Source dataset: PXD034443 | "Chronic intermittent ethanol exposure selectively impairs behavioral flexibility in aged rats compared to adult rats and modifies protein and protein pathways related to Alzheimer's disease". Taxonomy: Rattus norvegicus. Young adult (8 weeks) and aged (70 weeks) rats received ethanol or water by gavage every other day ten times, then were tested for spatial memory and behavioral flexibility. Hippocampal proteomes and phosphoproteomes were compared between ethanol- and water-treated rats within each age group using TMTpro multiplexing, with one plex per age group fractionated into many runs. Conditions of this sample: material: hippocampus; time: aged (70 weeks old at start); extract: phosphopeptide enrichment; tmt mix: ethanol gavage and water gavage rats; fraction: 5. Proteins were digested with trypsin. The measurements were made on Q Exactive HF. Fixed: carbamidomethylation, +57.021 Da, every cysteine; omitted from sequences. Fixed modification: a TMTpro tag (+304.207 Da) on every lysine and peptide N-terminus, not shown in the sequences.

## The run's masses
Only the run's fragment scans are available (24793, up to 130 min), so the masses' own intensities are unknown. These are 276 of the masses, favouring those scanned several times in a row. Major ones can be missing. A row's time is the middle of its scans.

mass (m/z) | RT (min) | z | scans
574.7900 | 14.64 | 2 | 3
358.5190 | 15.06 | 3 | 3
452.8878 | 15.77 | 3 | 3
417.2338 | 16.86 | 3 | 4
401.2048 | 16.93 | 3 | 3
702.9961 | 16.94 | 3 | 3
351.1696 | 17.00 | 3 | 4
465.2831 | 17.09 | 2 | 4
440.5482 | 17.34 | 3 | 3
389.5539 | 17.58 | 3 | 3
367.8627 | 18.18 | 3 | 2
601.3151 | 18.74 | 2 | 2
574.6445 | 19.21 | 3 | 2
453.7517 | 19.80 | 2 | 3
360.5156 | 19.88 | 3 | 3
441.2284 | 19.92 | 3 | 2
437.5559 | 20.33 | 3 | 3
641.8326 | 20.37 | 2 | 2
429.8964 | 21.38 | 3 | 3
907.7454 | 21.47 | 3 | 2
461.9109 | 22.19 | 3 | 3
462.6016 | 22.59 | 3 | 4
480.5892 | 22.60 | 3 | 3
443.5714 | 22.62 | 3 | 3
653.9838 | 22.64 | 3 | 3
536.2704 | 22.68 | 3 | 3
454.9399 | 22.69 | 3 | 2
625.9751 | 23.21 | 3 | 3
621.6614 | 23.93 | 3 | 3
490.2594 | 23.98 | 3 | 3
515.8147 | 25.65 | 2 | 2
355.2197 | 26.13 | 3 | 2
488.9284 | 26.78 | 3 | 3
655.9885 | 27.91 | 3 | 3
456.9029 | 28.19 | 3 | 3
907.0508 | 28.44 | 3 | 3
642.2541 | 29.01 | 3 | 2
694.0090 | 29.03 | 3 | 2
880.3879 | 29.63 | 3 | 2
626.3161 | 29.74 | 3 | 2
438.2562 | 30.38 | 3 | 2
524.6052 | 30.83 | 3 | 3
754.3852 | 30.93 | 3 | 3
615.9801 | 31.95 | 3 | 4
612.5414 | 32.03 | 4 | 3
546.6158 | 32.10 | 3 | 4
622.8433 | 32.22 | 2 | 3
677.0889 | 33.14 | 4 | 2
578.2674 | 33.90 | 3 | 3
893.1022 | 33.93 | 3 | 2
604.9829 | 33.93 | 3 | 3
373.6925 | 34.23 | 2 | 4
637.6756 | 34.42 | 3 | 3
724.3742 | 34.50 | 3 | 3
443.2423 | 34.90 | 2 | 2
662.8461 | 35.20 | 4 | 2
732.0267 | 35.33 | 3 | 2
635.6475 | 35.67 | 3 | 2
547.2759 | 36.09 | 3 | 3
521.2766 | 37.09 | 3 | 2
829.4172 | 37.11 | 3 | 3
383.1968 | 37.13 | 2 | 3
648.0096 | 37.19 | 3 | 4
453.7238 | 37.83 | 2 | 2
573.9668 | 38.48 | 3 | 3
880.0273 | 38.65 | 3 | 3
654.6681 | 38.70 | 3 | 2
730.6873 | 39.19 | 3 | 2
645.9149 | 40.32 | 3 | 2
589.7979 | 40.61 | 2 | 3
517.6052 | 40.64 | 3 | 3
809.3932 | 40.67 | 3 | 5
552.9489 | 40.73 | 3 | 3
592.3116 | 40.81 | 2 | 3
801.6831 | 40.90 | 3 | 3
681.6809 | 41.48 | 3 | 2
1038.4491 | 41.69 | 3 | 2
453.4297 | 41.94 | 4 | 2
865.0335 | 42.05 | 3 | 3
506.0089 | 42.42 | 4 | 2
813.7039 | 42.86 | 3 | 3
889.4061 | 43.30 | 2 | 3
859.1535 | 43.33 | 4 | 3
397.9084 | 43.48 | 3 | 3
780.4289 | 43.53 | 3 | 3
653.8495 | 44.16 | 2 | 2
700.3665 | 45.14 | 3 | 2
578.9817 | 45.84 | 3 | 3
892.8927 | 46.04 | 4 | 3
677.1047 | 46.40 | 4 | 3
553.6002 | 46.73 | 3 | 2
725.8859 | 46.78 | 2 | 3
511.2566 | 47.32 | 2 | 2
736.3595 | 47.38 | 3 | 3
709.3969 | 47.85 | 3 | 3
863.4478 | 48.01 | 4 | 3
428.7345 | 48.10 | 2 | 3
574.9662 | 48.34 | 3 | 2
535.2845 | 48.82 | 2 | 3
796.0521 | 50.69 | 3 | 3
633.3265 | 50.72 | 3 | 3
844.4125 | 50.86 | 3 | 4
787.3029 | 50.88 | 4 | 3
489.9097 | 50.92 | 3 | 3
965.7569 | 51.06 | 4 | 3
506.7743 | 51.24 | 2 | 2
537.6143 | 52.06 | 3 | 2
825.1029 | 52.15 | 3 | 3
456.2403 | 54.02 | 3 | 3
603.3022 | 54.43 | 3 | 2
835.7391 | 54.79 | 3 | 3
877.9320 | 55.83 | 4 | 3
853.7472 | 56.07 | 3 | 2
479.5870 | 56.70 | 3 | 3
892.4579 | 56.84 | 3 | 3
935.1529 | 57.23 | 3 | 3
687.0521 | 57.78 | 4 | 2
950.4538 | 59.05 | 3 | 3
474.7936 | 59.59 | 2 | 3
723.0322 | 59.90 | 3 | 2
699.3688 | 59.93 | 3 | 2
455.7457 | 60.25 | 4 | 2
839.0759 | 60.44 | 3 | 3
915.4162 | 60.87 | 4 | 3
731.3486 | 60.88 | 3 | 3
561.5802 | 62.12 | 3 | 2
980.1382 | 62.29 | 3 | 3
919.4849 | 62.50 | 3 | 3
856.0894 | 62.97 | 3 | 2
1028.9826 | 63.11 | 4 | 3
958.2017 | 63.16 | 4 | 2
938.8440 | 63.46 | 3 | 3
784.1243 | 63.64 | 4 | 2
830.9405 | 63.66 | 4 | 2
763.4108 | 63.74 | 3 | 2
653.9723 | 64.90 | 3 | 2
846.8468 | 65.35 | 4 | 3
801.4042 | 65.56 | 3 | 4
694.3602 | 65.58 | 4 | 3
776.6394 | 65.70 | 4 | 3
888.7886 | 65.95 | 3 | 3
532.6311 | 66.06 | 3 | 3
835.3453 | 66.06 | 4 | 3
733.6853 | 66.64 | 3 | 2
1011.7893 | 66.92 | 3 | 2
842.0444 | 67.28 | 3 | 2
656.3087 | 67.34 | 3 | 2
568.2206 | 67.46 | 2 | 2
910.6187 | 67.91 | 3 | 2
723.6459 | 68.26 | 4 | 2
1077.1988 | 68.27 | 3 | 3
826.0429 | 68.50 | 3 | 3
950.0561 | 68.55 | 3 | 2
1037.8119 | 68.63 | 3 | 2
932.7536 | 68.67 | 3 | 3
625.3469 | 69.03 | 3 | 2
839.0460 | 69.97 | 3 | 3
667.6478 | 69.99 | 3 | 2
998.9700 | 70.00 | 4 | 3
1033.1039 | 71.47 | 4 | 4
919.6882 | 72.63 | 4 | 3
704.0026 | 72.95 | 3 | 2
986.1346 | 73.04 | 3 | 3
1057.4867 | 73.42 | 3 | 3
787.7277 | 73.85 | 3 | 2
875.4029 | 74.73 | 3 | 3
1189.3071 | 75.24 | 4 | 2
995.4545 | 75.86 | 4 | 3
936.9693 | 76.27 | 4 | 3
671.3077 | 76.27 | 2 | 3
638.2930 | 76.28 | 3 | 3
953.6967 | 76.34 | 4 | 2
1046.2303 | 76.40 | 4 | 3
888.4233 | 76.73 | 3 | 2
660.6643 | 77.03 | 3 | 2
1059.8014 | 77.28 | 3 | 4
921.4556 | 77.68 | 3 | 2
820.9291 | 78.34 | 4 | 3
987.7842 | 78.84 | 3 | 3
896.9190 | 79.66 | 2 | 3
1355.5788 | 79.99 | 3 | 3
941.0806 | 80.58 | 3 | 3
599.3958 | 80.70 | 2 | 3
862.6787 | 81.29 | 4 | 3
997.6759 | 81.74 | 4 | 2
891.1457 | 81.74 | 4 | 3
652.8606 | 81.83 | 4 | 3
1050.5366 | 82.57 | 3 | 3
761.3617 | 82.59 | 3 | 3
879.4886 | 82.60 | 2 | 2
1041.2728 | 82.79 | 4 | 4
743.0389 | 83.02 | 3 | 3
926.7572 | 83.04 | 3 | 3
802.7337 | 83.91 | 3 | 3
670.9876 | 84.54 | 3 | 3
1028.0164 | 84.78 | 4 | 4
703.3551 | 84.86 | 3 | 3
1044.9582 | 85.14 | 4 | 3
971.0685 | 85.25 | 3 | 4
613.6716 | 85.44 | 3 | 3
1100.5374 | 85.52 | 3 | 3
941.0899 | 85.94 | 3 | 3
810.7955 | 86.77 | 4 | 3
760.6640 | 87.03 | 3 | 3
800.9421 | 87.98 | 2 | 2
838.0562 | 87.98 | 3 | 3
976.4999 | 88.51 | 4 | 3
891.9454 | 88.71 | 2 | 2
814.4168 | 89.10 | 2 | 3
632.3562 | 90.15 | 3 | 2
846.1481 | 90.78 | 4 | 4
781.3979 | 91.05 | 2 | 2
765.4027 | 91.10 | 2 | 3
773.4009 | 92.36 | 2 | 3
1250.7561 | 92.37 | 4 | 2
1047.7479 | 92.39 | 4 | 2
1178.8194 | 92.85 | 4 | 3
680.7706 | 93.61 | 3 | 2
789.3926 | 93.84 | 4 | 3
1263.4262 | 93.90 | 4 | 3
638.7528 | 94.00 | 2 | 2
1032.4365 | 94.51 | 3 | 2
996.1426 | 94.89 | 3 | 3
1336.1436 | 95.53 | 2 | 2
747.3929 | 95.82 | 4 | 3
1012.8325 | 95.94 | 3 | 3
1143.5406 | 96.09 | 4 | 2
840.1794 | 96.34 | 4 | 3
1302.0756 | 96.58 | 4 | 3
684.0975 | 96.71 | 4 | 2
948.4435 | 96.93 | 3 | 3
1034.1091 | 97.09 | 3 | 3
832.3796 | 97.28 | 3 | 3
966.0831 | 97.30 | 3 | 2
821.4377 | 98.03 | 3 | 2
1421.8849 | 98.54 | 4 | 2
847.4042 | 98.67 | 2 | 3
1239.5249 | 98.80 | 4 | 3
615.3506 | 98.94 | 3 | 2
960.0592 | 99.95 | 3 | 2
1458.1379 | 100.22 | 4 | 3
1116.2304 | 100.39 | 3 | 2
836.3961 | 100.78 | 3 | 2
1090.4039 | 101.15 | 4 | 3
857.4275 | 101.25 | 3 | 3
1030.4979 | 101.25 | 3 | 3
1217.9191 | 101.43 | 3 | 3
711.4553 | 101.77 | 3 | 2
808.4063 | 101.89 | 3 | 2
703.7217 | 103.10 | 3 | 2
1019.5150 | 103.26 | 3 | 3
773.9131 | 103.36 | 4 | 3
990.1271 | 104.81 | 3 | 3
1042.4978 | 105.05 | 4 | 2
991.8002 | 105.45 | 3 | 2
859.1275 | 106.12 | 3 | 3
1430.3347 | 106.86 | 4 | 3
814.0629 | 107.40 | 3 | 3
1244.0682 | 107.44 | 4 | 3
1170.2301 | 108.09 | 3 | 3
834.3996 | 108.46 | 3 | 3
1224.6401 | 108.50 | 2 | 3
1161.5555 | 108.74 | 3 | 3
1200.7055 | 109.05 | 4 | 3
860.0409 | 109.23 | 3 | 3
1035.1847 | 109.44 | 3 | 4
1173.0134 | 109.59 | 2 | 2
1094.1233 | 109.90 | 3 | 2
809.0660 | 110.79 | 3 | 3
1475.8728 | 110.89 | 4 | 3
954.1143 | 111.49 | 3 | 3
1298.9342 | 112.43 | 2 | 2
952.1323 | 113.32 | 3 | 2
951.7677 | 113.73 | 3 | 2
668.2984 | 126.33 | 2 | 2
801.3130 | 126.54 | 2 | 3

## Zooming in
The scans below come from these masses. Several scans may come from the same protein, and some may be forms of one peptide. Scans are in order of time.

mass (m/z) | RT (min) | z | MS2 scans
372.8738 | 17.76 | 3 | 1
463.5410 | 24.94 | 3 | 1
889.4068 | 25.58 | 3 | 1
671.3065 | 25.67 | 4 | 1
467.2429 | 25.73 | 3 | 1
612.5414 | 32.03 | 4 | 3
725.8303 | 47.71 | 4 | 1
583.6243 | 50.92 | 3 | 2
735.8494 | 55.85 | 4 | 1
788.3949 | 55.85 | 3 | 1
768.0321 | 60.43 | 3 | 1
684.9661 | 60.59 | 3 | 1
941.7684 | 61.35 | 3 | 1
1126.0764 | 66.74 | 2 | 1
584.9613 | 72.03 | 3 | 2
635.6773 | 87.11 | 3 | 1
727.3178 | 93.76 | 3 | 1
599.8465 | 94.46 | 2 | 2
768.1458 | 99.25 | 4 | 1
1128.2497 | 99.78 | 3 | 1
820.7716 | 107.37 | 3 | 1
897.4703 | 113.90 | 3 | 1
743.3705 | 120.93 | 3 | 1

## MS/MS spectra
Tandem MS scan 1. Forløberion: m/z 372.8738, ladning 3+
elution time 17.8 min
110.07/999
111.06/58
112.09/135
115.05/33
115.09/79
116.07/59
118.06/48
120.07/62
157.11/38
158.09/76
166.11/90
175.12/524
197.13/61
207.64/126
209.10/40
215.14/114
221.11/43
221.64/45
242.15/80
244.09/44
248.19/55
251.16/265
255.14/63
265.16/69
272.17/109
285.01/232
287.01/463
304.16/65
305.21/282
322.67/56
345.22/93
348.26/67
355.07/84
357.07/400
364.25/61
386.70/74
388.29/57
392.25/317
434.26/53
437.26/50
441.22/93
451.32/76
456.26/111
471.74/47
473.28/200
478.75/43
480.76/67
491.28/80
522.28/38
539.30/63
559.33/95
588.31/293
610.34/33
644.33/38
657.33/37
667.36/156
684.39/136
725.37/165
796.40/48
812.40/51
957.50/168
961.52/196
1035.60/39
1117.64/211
What each peak is: y1 +R (175.12), y3 +AV (345.22), y4 +Q (473.28), y5 +D (588.31), y6 +H (725.37), b1 +S (392.25), b2²⁺ +H (265.16), b3 +D (644.33), b3²⁺ (322.67), b4²⁺ +Q (386.70), y1-H2O (157.11), y1-NH3 (158.09), y4-NH3 (456.26), a1 (364.25), imm(H) (110.07), imm(R-NH3) (112.09), intact tag (305.21)
Leading candidate: SHDQAVR
Probability correct: 98%
Close rivals: none found
From: Leukotriene A-4 hydrolase (Lta4h, P30349)

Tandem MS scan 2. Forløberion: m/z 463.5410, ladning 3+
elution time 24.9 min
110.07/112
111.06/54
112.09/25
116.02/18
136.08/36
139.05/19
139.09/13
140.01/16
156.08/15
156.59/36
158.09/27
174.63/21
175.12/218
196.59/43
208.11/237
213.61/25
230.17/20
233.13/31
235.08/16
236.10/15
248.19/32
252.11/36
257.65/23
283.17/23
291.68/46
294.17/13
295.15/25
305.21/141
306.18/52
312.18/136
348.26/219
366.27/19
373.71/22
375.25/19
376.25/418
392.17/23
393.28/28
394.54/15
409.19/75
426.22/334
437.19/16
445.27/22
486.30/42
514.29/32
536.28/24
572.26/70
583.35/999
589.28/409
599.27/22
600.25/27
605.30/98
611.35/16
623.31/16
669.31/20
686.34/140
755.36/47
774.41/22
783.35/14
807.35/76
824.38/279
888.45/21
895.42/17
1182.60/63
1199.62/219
What each peak is: y1 +R (175.12), y2 +H (312.18), y2²⁺ (156.59), y3 +N (426.22), y3²⁺ (213.61), y4 +Y (589.28), y5 +P (686.34), b1 +A (376.25), b2 +C (536.28), y1-NH3 (158.09), y2-H2O (294.17), y3-NH3 (409.19), y4-NH3 (572.26), y5-NH3 (669.31), y6-H3PO4 (755.36), b3-H3PO4 (605.30), a1 (348.26), internal NH (252.11), imm(H) (110.07), imm(R-NH3) (112.09), imm(Y) (136.08), intact tag (305.21)
Leading candidate: ACS[Phospho]PYNHR
Probability correct: 99%
Close rivals: none found
From: E3 ubiquitin-protein ligase Topors (Topors, A6IIQ9)

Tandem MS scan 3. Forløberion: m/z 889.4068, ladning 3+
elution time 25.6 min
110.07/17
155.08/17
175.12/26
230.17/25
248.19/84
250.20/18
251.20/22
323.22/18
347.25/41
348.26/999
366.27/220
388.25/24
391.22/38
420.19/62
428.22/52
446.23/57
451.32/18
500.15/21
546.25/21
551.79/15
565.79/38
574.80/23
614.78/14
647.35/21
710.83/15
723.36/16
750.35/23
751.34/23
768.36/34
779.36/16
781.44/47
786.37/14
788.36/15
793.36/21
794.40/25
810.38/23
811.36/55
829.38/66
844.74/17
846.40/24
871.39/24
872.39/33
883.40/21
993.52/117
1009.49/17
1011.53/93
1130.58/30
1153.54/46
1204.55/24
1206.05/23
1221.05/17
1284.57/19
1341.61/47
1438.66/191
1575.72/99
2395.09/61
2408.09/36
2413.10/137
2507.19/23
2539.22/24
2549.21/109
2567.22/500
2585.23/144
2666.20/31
What each peak is: y1 +R (175.12), y7 (723.36), y8 +A (794.40), y10 +SQ (1009.49), y12 +GS (1153.54), y13 +M (1284.57), y14 +G (1341.61), y15 +P (1438.66), y16 +H (1575.72), y16²⁺ (788.36), b6²⁺ (546.25), b7²⁺ +H (614.78), y15-H2O²⁺ (710.83), y16-H2O²⁺ (779.36), b4-H3PO4 (781.44), b4-H3PO4²⁺ (391.22), b6-H3PO4 (993.52), b7-H3PO4 (1130.58), b7-H3PO4²⁺ (565.79), parent-H2O³⁺ (883.40), parent (2666.20), imm(H) (110.07)
Leading candidate: NRHS[Phospho]PDHPGMGSSQASSSSSLR
Probability correct: 90%
Close rivals: none found
From: Mediator of RNA polymerase II transcription subunit 19 (Med19, D3ZAP1)

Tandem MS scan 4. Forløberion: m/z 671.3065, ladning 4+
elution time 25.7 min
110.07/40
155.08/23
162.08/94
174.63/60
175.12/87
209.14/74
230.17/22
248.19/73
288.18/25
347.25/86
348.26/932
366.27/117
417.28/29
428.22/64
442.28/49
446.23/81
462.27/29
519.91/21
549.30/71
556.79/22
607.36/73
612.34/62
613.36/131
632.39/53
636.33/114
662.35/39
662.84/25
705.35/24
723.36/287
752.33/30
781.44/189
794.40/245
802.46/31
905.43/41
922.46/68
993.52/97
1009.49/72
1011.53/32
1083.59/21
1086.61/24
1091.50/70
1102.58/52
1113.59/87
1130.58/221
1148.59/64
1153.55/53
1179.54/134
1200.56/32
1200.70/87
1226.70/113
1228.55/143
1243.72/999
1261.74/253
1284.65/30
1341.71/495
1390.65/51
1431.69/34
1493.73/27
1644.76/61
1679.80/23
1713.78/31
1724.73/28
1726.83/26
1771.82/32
Relative to scan 3, the neutral mass is about 16.00 Da heavier. The peaks in common include scan 3's y1, y7, y8, y10 and y12.
What each peak is: y1 +R (175.12), y4 +SSL (462.27), y5 +S (549.30), y6 +S (636.33), y7 +S (723.36), y8 +A (794.40), y9 +Q (922.46), y10 +S (1009.49), y12 +GS (1153.55), b2²⁺ +NR (288.18), b6 (1091.50), b7 +H (1228.55), y7-H2O (705.35), y9-NH3 (905.43), y15-CH4SO (1390.65), b4-H3PO4 (781.44), b6-H3PO4 (993.52), b7-H3PO4 (1130.58), b9-H3PO4 (1284.65), b10-H3PO4 (1431.69), a7 (1200.56), imm(H) (110.07)
Leading candidate: NRHS[Phospho]PDHPGM[Oxidation]GSSQASSSSSLR
Probability correct: 99%
Close rivals: none found
From: Mediator of RNA polymerase II transcription subunit 19 (Med19, D3ZAP1)

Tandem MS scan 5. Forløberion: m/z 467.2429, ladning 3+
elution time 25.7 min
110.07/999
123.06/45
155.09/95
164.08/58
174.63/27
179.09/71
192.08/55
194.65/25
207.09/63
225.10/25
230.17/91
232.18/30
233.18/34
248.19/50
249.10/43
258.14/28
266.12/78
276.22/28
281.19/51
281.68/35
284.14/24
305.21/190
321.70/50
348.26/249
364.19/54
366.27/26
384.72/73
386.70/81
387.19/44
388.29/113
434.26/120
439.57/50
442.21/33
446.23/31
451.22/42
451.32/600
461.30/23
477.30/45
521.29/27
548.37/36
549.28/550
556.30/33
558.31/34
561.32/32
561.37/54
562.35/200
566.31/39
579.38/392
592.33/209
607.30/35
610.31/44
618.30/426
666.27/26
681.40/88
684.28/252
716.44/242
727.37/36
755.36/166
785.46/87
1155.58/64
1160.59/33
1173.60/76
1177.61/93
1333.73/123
What each peak is: none
Leading candidate: no peptide assigned

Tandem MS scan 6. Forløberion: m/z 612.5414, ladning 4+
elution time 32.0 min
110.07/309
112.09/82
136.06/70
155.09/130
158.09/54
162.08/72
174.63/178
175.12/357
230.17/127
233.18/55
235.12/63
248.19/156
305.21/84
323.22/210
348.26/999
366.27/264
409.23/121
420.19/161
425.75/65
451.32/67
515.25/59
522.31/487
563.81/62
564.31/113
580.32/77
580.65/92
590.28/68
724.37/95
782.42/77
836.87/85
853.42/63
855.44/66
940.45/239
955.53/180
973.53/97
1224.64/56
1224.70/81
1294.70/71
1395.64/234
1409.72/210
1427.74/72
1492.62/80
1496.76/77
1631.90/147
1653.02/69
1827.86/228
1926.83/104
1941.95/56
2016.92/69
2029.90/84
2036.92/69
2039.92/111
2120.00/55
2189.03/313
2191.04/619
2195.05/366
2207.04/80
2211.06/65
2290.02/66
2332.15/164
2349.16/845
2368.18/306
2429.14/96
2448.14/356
What each peak is: none
Leading candidate: unknown

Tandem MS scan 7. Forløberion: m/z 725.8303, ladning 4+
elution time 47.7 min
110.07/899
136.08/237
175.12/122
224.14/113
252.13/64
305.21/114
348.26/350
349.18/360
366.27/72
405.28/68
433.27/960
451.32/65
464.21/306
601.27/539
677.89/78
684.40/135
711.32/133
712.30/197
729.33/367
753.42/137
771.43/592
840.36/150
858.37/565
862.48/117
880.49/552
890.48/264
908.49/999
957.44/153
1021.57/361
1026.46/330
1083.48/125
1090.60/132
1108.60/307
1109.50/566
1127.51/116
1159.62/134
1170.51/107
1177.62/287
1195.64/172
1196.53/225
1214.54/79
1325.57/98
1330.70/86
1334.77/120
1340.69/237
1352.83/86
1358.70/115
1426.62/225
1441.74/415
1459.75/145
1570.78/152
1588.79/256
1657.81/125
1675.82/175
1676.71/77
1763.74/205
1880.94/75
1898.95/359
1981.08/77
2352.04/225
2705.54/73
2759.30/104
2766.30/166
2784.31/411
What each peak is: y1 +R (175.12), y3 +SS (349.18), y4 +D (464.21), y5 +H (601.27), y6 +Q (729.33), y7 +E (858.37), y8 +V (957.44), b1 +Q (433.27), b4 +PPG (684.40), b5 +S (771.43), b6 +H (908.49), b7 +L (1021.57), b8 +S (1108.60), b9 +S (1195.64), b10 +Y (1358.70), b11 +T (1459.75), b12 +E (1588.79), b13 +S (1675.82), y6-H2O (711.32), y6-NH3 (712.30), y7-H2O (840.36), y9-H3PO4 (1026.46), y10-H3PO4 (1127.51), y11-H3PO4 (1214.54), b5-H2O (753.42), b6-H2O (890.48), b8-H2O (1090.60), b9-H2O (1177.62), b10-H2O (1340.69), b11-H2O (1441.74), b12-H2O (1570.78), b13-H2O (1657.81), a1 (405.28), a6 (880.49), a10 (1330.70), internal PPG (252.13), imm(H) (110.07), imm(Y) (136.08), intact tag (305.21)
Leading candidate: QPPGSHLSSYTESTS[Phospho]VEQHDSSR
Probability correct: 98%
Close rivals: none found
From: KIAA1671 homolog (Kiaa1671, A0A0G2JZ88)

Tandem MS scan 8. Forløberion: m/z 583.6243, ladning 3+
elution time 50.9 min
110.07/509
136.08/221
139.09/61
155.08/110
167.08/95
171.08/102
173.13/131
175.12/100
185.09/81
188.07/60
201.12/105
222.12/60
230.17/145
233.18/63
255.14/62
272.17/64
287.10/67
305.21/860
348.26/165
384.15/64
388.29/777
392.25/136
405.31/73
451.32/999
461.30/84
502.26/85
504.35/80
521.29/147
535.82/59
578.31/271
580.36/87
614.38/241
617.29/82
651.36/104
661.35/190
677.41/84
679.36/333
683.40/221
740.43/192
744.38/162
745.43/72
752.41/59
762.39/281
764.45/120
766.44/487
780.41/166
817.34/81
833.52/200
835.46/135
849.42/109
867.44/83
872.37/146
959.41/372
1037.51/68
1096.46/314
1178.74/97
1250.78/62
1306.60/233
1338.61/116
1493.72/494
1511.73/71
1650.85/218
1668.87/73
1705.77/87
What each peak is: y1 +K (451.32), y2 +Y (614.38), b1 +S (392.25), b2 +E (521.29), b3 +G (578.31), b4 +T (679.36), b5 +T (780.41), b6 +S (867.44), y3-H3PO4 (683.40), b4-H2O (661.35), b5-H2O (762.39), b6-H2O (849.42), b8-H3PO4 (1037.51), a4 (651.36), a5 (752.41), imm(Y) (136.08), intact tag (305.21)
Leading candidate: SEGTTSTS[Phospho]YK
Probability correct: 90%
Close rivals: SEGTTST[Phospho]SYK, probability 5%
The fragments leave the site open.
From: Palmitoyltransferase ZDHHC5 (Zdhhc5, Q2THW7)

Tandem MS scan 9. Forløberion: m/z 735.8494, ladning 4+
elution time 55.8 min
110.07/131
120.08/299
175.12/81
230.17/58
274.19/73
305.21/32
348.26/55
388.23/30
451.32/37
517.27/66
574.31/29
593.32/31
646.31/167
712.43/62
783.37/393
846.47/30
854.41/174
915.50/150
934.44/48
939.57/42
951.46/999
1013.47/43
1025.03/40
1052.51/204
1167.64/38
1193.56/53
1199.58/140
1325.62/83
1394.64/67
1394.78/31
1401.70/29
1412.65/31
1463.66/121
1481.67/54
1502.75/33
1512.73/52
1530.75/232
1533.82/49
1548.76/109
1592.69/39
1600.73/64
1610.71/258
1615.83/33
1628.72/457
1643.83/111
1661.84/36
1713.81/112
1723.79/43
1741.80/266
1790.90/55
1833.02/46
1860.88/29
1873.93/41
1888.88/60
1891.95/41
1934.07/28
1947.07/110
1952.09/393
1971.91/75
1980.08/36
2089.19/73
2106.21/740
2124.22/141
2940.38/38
What each peak is: y1 +R (175.12), y2 +V (274.19), y3 +N (388.23), y4 +E (517.27), y5 +E (646.31), y6 +H (783.37), y7 +A (854.41), y8 +P (951.46), y9 +T (1052.51), y10 +F (1199.58), b3 +NSS (593.32), b5 +PR (846.47), b6 +S[Phospho] (1013.47), b9 +PTN (1325.62), b10 +S (1412.65), b12 +SE (1628.72), b13 +I (1741.80), b14 +F (1888.88), y8-NH3 (934.44), b6-H3PO4 (915.50), b8-H2O (1193.56), b10-H2O (1394.64), b11-H3PO4 (1401.70), b11-H2O (1481.67), b12-H3PO4 (1530.75), b12-H2O (1610.71), b13-H3PO4 (1643.83), b13-H2O (1723.79), b14-H3PO4 (1790.90), b15-H3PO4 (1891.95), b15-H2O (1971.91), a12 (1600.73), a13 (1713.81), a14 (1860.88), parent (2940.38), imm(H) (110.07), imm(F) (120.08), intact tag (305.21)
Leading candidate: NSSPRS[Phospho]PTNSSEIFTPAHEENVR
Probability correct: 98%
Close rivals: none found
From: Mapk-regulated corepressor-interacting protein 1 (Mcrip1, B0BN72)

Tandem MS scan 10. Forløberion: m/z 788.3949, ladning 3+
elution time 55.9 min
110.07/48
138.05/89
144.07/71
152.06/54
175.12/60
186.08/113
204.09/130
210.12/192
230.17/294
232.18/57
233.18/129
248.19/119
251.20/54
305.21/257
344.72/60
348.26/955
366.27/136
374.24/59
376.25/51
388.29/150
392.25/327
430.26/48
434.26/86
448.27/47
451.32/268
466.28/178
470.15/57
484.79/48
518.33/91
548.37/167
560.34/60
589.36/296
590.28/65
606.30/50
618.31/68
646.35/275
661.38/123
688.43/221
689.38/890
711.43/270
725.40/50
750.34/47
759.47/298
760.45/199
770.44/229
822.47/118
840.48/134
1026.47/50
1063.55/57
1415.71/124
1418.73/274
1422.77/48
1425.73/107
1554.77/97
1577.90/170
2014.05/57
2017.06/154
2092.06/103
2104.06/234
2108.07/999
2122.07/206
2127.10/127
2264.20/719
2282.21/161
What each peak is: y1 +K (451.32), y3 +PY (711.43), y4 +E (840.48), b1 +E (434.26), y4-H2O (822.47), b4-H3PO4 (750.34), b7-H3PO4 (1425.73), b8-H3PO4 (1554.77), intact tag (305.21)
Leading candidate: ES[Phospho]CSQKDEPYK
Probability correct: 65%
Close rivals: ESCS[Phospho]QKDEPYK, probability 20%
The fragments leave the site open.
From: Sodium/myo-inositol cotransporter (Slc5a3, A0A8I6GM79)

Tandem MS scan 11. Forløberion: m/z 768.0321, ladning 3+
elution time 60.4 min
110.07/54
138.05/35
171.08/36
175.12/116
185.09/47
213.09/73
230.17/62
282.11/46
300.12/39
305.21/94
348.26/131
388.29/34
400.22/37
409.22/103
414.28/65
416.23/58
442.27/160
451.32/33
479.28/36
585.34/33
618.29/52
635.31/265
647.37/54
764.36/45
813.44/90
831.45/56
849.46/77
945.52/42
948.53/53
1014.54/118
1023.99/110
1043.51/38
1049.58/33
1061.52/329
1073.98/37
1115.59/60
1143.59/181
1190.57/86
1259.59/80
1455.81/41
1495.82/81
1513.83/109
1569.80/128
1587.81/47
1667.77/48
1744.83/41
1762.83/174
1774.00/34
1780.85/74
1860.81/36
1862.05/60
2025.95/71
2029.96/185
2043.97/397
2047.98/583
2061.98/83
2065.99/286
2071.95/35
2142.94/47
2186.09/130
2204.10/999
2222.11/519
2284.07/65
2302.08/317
What each peak is: y1 +R (175.12), y3 +SF (409.22), y5 +PE (635.31), y6 +E (764.36), y9 +PSL (1061.52), y10 +E (1190.57), y15 (1860.81), b1 +H (442.27), b5 (945.52), b11 (1667.77), y5-NH3 (618.29), y9-H2O (1043.51), y11-H3PO4 (1259.59), y15-H3PO4 (1762.83), b6-H3PO4 (1014.54), b7-H3PO4 (1143.59), b11-H3PO4 (1569.80), a1 (414.28), parent (2302.08), imm(H) (110.07), intact tag (305.21)
Leading candidate: HPSYRS[Phospho]EPSLEPESFR
Probability correct: 98%
Close rivals: none found
From: Palmitoyltransferase ZDHHC5 (Zdhhc5, Q2THW7)

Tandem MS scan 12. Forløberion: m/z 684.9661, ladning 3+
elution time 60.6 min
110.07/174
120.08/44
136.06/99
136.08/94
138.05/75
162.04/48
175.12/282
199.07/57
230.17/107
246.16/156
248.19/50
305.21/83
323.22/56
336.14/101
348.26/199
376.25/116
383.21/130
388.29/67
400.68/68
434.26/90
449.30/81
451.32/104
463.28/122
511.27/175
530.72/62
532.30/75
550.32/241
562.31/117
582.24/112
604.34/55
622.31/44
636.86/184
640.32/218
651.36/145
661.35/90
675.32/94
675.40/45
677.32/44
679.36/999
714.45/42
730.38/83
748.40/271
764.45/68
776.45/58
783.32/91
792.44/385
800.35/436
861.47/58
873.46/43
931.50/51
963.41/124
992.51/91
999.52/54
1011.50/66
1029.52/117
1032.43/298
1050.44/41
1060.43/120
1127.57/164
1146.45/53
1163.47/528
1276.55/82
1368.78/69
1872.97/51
What each peak is: y1 +R (175.12), y2 +A (246.16), y3 +H (383.21), y4 +Q (511.27), y5 +E (640.32), y6 +C (800.35), y6²⁺ (400.68), y7 +Y (963.41), b1 +A (376.25), b2 +S (463.28), b3 +S (550.32), b4 +E (679.36), b5 +L (792.44), y5-H2O (622.31), y6-NH3 (783.32), y8-H3PO4 (1032.43), y9-H3PO4 (1163.47), y9-H3PO4²⁺ (582.24), y10-H3PO4 (1276.55), b3-H2O (532.30), b4-H2O (661.35), b7-H3PO4 (992.51), a1 (348.26), a4 (651.36), a5 (764.45), imm(H) (110.07), imm(Y) (136.08), intact tag (305.21)
Leading candidate: ASSELMS[Phospho]YCEQHAR
Probability correct: 99%
Close rivals: none found
From: Guanine nucleotide-binding protein G(I)/G(S)/G(O) subunit gamma-7 (Gng7, P43425)

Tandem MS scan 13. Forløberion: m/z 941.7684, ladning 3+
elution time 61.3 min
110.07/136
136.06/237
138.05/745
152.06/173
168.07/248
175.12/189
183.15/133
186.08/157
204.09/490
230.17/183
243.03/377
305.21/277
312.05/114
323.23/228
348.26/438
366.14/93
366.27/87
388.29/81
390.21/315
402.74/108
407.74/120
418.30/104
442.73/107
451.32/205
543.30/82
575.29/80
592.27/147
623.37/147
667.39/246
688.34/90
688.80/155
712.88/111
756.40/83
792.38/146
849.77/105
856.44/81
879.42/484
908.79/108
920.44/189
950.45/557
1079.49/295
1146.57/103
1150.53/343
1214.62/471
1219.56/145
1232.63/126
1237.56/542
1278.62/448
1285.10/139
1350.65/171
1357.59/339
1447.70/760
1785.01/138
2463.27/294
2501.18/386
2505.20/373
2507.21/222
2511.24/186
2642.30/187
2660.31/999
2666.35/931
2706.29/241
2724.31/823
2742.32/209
What each peak is: y1 +R (175.12), y3 +SQ (390.21), y5 +SD (592.27), y7 +LS (792.38), y8 +S (879.42), y9 +A (950.45), y10 +E (1079.49), y11 +A (1150.53), y12 +S (1237.56), y13 +L (1350.65), y14 +P (1447.70), b8²⁺ (688.80), y12-H2O (1219.56), b3-H3PO4 (667.39), b4-H3PO4²⁺ (407.74), b7-H3PO4²⁺ (575.29), b8-H3PO4 (1278.62), b9-H3PO4²⁺ (688.34), parent-CH4SO³⁺ (920.44), imm(H) (110.07), intact tag (305.21)
Leading candidate: RHS[Phospho]FM[Oxidation]STEPLSAEASLSSDSQR
Probability correct: 95%
Close rivals: none found
From: RUN domain-containing protein 3A (Rundc3a, A6HJI8)

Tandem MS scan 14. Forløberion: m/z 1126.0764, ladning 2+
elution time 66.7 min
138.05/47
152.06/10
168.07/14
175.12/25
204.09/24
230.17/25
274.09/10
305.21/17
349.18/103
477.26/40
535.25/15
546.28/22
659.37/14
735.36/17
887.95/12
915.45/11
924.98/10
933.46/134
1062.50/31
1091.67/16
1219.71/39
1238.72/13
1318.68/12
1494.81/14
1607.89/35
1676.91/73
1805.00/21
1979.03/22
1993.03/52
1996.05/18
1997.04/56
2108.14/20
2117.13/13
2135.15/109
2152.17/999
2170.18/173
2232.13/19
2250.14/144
What each peak is: y1 +R (175.12), y3 +SS (349.18), y5 +AD (535.25), y7 +SI (735.36), y9 +PT (933.46), y10 +E (1062.50), y11 +K (1494.81), y12 +L (1607.89), y13²⁺ +S[Phospho] (887.95), b2 +GD (477.26), b6 (1318.68), y9-H2O (915.45), y13-H3PO4 (1676.91), b3-H3PO4 (546.28), b4-H3PO4 (659.37), b5-H3PO4 (1091.67), b12-H3PO4 (1805.00), intact tag (305.21)
Leading candidate: GDS[Phospho]LKEPTSIADSSR
Probability correct: 99%
Close rivals: none found
From: Palmitoyltransferase ZDHHC5 (Zdhhc5, Q2THW7)

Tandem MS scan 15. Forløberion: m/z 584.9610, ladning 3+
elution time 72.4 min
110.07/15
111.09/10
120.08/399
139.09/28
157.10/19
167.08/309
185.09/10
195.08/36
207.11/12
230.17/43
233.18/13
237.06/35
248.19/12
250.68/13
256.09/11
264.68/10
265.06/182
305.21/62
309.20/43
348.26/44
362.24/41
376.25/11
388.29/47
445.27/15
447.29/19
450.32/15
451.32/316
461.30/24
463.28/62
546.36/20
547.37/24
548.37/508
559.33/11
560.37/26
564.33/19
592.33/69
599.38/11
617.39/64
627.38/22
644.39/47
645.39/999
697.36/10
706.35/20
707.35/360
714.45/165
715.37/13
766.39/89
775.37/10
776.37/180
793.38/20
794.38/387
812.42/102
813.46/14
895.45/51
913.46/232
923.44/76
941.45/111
What each peak is: none
Leading candidate: unassigned

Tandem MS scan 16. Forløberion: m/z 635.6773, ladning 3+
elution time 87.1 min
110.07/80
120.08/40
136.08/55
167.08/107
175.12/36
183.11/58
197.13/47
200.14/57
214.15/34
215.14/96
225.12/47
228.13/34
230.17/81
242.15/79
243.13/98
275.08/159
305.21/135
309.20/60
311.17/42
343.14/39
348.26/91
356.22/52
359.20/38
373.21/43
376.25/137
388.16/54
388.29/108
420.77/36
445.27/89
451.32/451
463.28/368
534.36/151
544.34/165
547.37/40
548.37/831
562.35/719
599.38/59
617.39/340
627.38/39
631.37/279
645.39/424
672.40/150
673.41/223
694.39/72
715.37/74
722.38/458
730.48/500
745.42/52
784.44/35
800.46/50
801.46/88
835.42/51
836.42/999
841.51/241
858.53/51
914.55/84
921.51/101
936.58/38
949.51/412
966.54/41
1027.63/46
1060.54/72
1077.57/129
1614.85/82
What each peak is: y1 +K (451.32), y2 +P (548.37), y3 +S[Phospho] (715.37), b1 +A (376.25), b2 +S (463.28), b3 +V (562.35), b4 +C (722.38), b5 +N (836.42), b6 +L (949.51), b7 +Q (1077.57), y3-H3PO4 (617.39), y3-H3PO4²⁺ (309.20), y4-H3PO4 (730.48), y5-H3PO4 (858.53), b2-H2O (445.27), b3-H2O (544.34), b7-NH3 (1060.54), a1 (348.26), a3 (534.36), a4 (694.39), a6 (921.51), internal NL-CO (200.14), internal LQ-CO (214.15), internal NL (228.13), internal LQ (242.15), internal CN (275.08), internal CNL (388.16), intact tag (305.21)
Leading candidate: ASVCNLQIS[Phospho]PK
Probability correct: 99%
Close rivals: none found
From: Phosphatidylinositol 4-phosphate 3-kinase C2 domain-containing subunit alpha (Pik3c2a, D3ZTF6)

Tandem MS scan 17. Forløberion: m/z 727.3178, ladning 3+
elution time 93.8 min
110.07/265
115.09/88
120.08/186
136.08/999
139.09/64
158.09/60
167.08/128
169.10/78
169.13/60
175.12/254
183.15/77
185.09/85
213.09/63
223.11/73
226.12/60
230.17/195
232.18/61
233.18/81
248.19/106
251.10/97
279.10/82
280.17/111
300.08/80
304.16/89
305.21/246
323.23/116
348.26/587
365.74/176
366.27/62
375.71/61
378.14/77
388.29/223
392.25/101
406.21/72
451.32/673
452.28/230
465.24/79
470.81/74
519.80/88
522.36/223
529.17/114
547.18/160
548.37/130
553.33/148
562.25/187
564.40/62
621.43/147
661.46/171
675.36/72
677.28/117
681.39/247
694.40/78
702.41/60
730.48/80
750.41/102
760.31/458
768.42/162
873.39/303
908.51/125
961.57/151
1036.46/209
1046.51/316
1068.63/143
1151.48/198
What each peak is: y1 +R (175.12), y2 +E (304.16), y4 +EE (562.25), y5 +D (677.28), b1 +F (452.28), b2 +T (553.33), b3 +Q (681.39), b4 +S (768.42), b6 +YD (1046.51), y1-NH3 (158.09), y6-H3PO4 (760.31), y7-H3PO4 (873.39), y8-H3PO4 (1036.46), y9-H3PO4 (1151.48), b4-H2O (750.41), internal SY-CO (223.11), internal SY (251.10), internal YD (279.10), imm(F) (120.08), imm(Y) (136.08), intact tag (305.21)
Leading candidate: FTQSYDYLT[Phospho]DEEER
Probability correct: 99%
Close rivals: none found
From: RUN domain-containing protein 3A (Rundc3a, A6HJI8)

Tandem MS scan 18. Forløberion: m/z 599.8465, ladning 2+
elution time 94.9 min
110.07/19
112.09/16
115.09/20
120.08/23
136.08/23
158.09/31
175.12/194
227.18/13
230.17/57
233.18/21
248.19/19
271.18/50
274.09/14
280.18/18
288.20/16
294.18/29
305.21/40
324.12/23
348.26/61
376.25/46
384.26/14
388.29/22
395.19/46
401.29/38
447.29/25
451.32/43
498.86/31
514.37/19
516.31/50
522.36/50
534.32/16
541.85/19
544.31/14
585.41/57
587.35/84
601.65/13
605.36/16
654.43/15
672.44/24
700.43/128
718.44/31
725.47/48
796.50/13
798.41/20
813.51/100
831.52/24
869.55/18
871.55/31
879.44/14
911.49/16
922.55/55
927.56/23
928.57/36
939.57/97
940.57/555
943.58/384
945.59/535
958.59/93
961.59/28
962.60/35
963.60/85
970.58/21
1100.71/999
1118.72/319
What each peak is: y1 +R (175.12), y2 +L (288.20), y3 +L (401.29), y4 +L (514.37), y5 +A (585.41), b1 +A (376.25), b2 +A (447.29), b5 +S[Phospho]AL (798.41), b6 +L (911.49), y1-NH3 (158.09), y2-NH3 (271.18), y3-NH3 (384.26), y6-H3PO4 (654.43), y7-H3PO4 (725.47), b3-H3PO4 (516.31), b4-H3PO4 (587.35), b5-H3PO4 (700.43), b6-H3PO4 (813.51), a1 (348.26), imm(R-NH3) (112.09), intact tag (305.21)
Leading candidate: AAS[Phospho]ALLLR
Probability correct: 99%
Close rivals: none found
From: Iron-sulfur cluster assembly enzyme ISCU (Iscu, F6T7V8)

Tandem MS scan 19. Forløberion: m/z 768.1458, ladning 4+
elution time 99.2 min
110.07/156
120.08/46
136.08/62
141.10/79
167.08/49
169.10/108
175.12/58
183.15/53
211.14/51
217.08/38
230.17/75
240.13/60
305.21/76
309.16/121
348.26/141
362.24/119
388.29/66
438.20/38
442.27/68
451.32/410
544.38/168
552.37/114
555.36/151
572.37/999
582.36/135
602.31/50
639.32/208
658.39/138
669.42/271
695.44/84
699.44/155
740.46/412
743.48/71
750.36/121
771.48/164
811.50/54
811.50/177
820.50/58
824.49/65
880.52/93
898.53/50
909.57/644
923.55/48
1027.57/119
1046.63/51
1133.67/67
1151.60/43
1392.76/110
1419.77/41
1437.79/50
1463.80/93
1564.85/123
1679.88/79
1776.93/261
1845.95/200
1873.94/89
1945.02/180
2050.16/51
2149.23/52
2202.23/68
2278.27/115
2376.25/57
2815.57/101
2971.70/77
What each peak is: y1 +K (451.32), y2 +T (552.37), y3 +F (699.44), y5 +PL (909.57), y6 +H (1046.63), y7 +S (1133.67), y9 +CV (1392.76), y10 +A (1463.80), y11 +T (1564.85), y12 +D (1679.88), y13 +P (1776.93), b1 +G (362.24), b3 +PL (572.37), b4 +P (669.42), b5 +A (740.46), b6 +A (811.50), b7 +S (898.53), b8 +E (1027.57), y14-H3PO4 (1845.95), y15-H3PO4 (1945.02), b7-H2O (880.52), a3 (544.38), internal PA-CO (141.10), internal PA (169.10), internal PL-CO (183.15), internal PL (211.14), internal SE (217.08), internal PAA (240.13), imm(H) (110.07), imm(F) (120.08), intact tag (305.21)
Leading candidate: GPLPAASEVS[Phospho]PDTACVSHPLFTK
Probability correct: 99%
Close rivals: none found
From: Family with sequence similarity 124 member A (Fam124a, A0A0G2JV50)

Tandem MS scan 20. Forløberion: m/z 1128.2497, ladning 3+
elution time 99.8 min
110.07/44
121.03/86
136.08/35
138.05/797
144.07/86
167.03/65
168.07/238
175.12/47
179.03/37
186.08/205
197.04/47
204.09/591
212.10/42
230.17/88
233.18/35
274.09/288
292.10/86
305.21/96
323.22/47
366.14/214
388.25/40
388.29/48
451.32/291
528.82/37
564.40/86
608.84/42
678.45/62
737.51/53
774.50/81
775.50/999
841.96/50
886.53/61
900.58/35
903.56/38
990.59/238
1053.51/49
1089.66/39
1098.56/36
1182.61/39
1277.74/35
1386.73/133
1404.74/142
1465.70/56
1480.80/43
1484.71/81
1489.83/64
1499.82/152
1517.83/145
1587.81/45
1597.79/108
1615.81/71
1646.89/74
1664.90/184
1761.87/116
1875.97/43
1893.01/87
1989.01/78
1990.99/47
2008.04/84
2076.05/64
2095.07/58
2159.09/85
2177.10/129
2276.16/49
What each peak is: y1 +K (451.32), y2 +L (564.40), y3 +N (678.45), y4 +P (775.50), y4²⁺ (388.25), y5 +Q (903.56), y6 +S (990.59), y7 +V (1089.66), y9 +ST (1277.74), b1 +K (737.51), b2 +Y (900.58), b8 (1615.81), b10 +FL (1875.97), b11 +D (1990.99), b12²⁺ +D (1053.51), y5-NH3 (886.53), b4-H3PO4²⁺ (528.82), b5-H3PO4²⁺ (608.84), b7-H3PO4 (1404.74), b7-H2O (1484.71), b8-H3PO4 (1517.83), b8-H2O (1597.79), b9-H3PO4 (1664.90), b11-H3PO4 (1893.01), b12-H3PO4 (2008.04), b13-H3PO4 (2095.07), b14-H3PO4²⁺ (1098.56), a8 (1587.81), internal PN (212.10), imm(Y) (136.08), intact tag (305.21)
Leading candidate: KYS[Phospho]SCSTIFLDDSTVSQPNLK
Probability correct: 55%
Close rivals: KYSS[Phospho]CSTIFLDDSTVSQPNLK, probability 40%
The fragments leave the site open.
From: Cyclin Y (Ccny, A0A8I5ZU57)

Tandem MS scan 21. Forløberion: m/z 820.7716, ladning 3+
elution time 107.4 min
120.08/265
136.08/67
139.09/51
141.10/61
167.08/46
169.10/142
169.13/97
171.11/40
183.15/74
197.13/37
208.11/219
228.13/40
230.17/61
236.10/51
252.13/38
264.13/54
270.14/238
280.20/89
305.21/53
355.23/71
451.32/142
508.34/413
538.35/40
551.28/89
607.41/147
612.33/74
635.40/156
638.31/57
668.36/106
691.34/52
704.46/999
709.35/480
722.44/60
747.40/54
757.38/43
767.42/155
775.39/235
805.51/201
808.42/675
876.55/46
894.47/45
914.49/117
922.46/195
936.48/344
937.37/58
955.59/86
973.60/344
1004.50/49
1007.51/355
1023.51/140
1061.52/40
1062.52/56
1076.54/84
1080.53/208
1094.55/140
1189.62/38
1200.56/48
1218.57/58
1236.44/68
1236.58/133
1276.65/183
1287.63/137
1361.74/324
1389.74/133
What each peak is: y1 +K (451.32), y2 +G (508.34), y3 +V (607.41), y4 +P (704.46), y5 +T (805.51), y6 +A (876.55), y7 +P (973.60), b2 +MD (551.28), b3 +S (638.31), b4 +A (709.35), b5 +V (808.42), b6 +Q (936.48), b7 +A (1007.51), b8 +S (1094.55), y7-H2O (955.59), b4-H2O (691.34), b8-H2O (1076.54), b9-H2O (1189.62), b10-H3PO4 (1276.65), b11-H3PO4 (1389.74), internal PA-CO (141.10), internal PA (169.10), internal PV-CO (169.13), internal AV (171.11), internal PV (197.13), internal VQ (228.13), internal PAT-H2O (252.13), internal PAT (270.14), intact tag (305.21)
Leading candidate: MDSAVQASLS[Phospho]LPATPVGK
Probability correct: 98%
Close rivals: none found
From: Nuclear distribution protein nudE-like 1 (Ndel1, Q78PB6)

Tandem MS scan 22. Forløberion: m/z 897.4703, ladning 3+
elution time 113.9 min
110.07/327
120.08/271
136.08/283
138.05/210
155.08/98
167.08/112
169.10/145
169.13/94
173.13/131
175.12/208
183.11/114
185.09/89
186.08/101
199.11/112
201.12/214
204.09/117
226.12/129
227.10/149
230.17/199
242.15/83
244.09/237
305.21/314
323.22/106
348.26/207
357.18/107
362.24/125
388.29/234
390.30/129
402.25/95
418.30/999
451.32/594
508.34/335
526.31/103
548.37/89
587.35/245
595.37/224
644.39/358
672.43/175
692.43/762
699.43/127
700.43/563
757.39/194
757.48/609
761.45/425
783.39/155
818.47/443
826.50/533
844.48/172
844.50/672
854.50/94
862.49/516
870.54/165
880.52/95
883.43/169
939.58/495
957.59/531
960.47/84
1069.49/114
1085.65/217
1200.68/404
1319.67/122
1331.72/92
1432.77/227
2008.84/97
What each peak is: y1 +K (451.32), y2 +G (508.34), y3 +S (595.37), y4 +P (692.43), y6 +TS[Phospho] (960.47), b1 +I (418.30), b3 +PE (644.39), b4 +I (757.48), b5 +S (844.50), b6 +I (957.59), b7 +Q (1085.65), b8 +D (1200.68), b9 +M (1331.72), b10 +T (1432.77), y5-H3PO4 (761.45), y6-H3PO4 (862.49), b5-H2O (826.50), b6-H2O (939.58), a1 (390.30), internal PS-H2O (167.08), internal IS-CO (173.13), internal IS-H2O (183.11), internal PS (185.09), internal PE-CO (199.11), internal IS (201.12), internal PE (227.10), internal IQ (242.15), internal QD (244.09), internal IQD (357.18), intact tag (305.21)
Leading candidate: IPEISIQDMTAQVTS[Phospho]PSGK
Probability correct: 98%
Close rivals: none found
From: Filamin A (Flna, A0A8I5ZV49)

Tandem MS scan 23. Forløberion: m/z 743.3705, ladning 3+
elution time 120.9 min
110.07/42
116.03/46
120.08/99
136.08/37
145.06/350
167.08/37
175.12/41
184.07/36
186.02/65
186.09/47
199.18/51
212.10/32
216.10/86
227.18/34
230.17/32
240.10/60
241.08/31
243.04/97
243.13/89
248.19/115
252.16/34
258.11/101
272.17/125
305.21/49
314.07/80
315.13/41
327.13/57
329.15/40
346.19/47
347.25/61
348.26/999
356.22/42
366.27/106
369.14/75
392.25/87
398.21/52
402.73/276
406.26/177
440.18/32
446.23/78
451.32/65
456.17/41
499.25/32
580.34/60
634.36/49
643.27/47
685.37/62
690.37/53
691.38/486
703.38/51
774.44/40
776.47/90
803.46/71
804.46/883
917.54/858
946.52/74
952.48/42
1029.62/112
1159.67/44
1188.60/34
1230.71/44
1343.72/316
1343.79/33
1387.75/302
What each peak is: y1 +S[Phospho] (186.02), y2 +G (243.04), y3 +A (314.07), b1 +T (406.26), b3 +PM (634.36), b4 +G (691.38), b5 +L (804.46), b6 +L (917.54), b8 +LE (1159.67), b9 +A (1230.71), b10 +L (1343.79), y2-H3PO4 (145.06), y3-H3PO4 (216.10), a5 (776.47), internal GQ (186.09), internal LL-CO (199.18), internal LL (227.18), internal QE-H2O (240.10), internal LE (243.13), internal QE (258.11), internal GQE (315.13), internal QEA (329.15), internal LLE (356.22), intact tag (305.21)
Leading candidate: TPMGLLLEALGQEQEAGS[Phospho]
Probability correct: 90%
Close rivals: none found
From: PRA1 family protein (Praf2, A0A0G2JTX2)

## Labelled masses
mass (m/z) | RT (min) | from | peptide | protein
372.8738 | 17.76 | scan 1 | SHDQAVR | Lta4h
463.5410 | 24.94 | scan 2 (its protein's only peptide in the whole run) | ACS[Phospho]PYNHR | Topors (rests on one peptide)
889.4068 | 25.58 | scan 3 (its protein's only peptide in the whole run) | NRHS[Phospho]PDHPGMGSSQASSSSSLR | Med19 (rests on one peptide)
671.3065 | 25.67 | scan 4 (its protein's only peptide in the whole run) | NRHS[Phospho]PDHPGM[Oxidation]GSSQASSSSSLR | Med19 (rests on one peptide)
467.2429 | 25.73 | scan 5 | unassigned | -
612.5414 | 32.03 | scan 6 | unassigned | -
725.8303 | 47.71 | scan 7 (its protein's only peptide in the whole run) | QPPGSHLSSYTESTS[Phospho]VEQHDSSR | KIAA1671 homolog (A0A0G2JZ88) (rests on one peptide)
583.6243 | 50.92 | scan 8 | SEGTTSTS[Phospho]YK (site uncertain) | Zdhhc5
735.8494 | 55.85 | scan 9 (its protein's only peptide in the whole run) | NSSPRS[Phospho]PTNSSEIFTPAHEENVR | Mcrip1 (rests on one peptide)
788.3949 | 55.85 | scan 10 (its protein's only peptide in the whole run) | ES[Phospho]CSQKDEPYK (site uncertain) | Slc5a3 (rests on one peptide)
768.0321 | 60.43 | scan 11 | HPSYRS[Phospho]EPSLEPESFR | Zdhhc5
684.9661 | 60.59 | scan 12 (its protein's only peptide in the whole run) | ASSELMS[Phospho]YCEQHAR | Gng7 (rests on one peptide)
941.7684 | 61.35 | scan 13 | RHS[Phospho]FM[Oxidation]STEPLSAEASLSSDSQR | Rundc3a
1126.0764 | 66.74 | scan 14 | GDS[Phospho]LKEPTSIADSSR | Zdhhc5
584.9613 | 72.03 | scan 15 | unassigned | -
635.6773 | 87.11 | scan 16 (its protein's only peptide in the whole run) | ASVCNLQIS[Phospho]PK | Pik3c2a (rests on one peptide)
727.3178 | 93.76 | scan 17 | FTQSYDYLT[Phospho]DEEER | Rundc3a
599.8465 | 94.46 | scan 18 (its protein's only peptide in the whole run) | AAS[Phospho]ALLLR | Iscu (rests on one peptide)
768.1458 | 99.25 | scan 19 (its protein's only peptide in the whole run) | GPLPAASEVS[Phospho]PDTACVSHPLFTK | Fam124a (rests on one peptide)
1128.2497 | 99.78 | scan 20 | KYS[Phospho]SCSTIFLDDSTVSQPNLK (site uncertain) | Ccny
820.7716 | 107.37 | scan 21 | MDSAVQASLS[Phospho]LPATPVGK | Ndel1
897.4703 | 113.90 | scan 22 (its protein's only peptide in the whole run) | IPEISIQDMTAQVTS[Phospho]PSGK | Flna (rests on one peptide)
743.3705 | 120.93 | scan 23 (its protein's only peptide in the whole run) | TPMGLLLEALGQEQEAGS[Phospho] | Praf2 (rests on one peptide)

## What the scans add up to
- Scans 8, 11 and 14: 3 peptides of Palmitoyltransferase ZDHHC5 (Zdhhc5, Q2THW7). These scans cover residues 378-408 and 448-457 of its 715 residues.
- Scans 13 and 17: 2 peptides of RUN domain-containing protein 3A (Rundc3a, A6HJI8). These scans cover residues 207-220 and 364-385 of its 446 residues.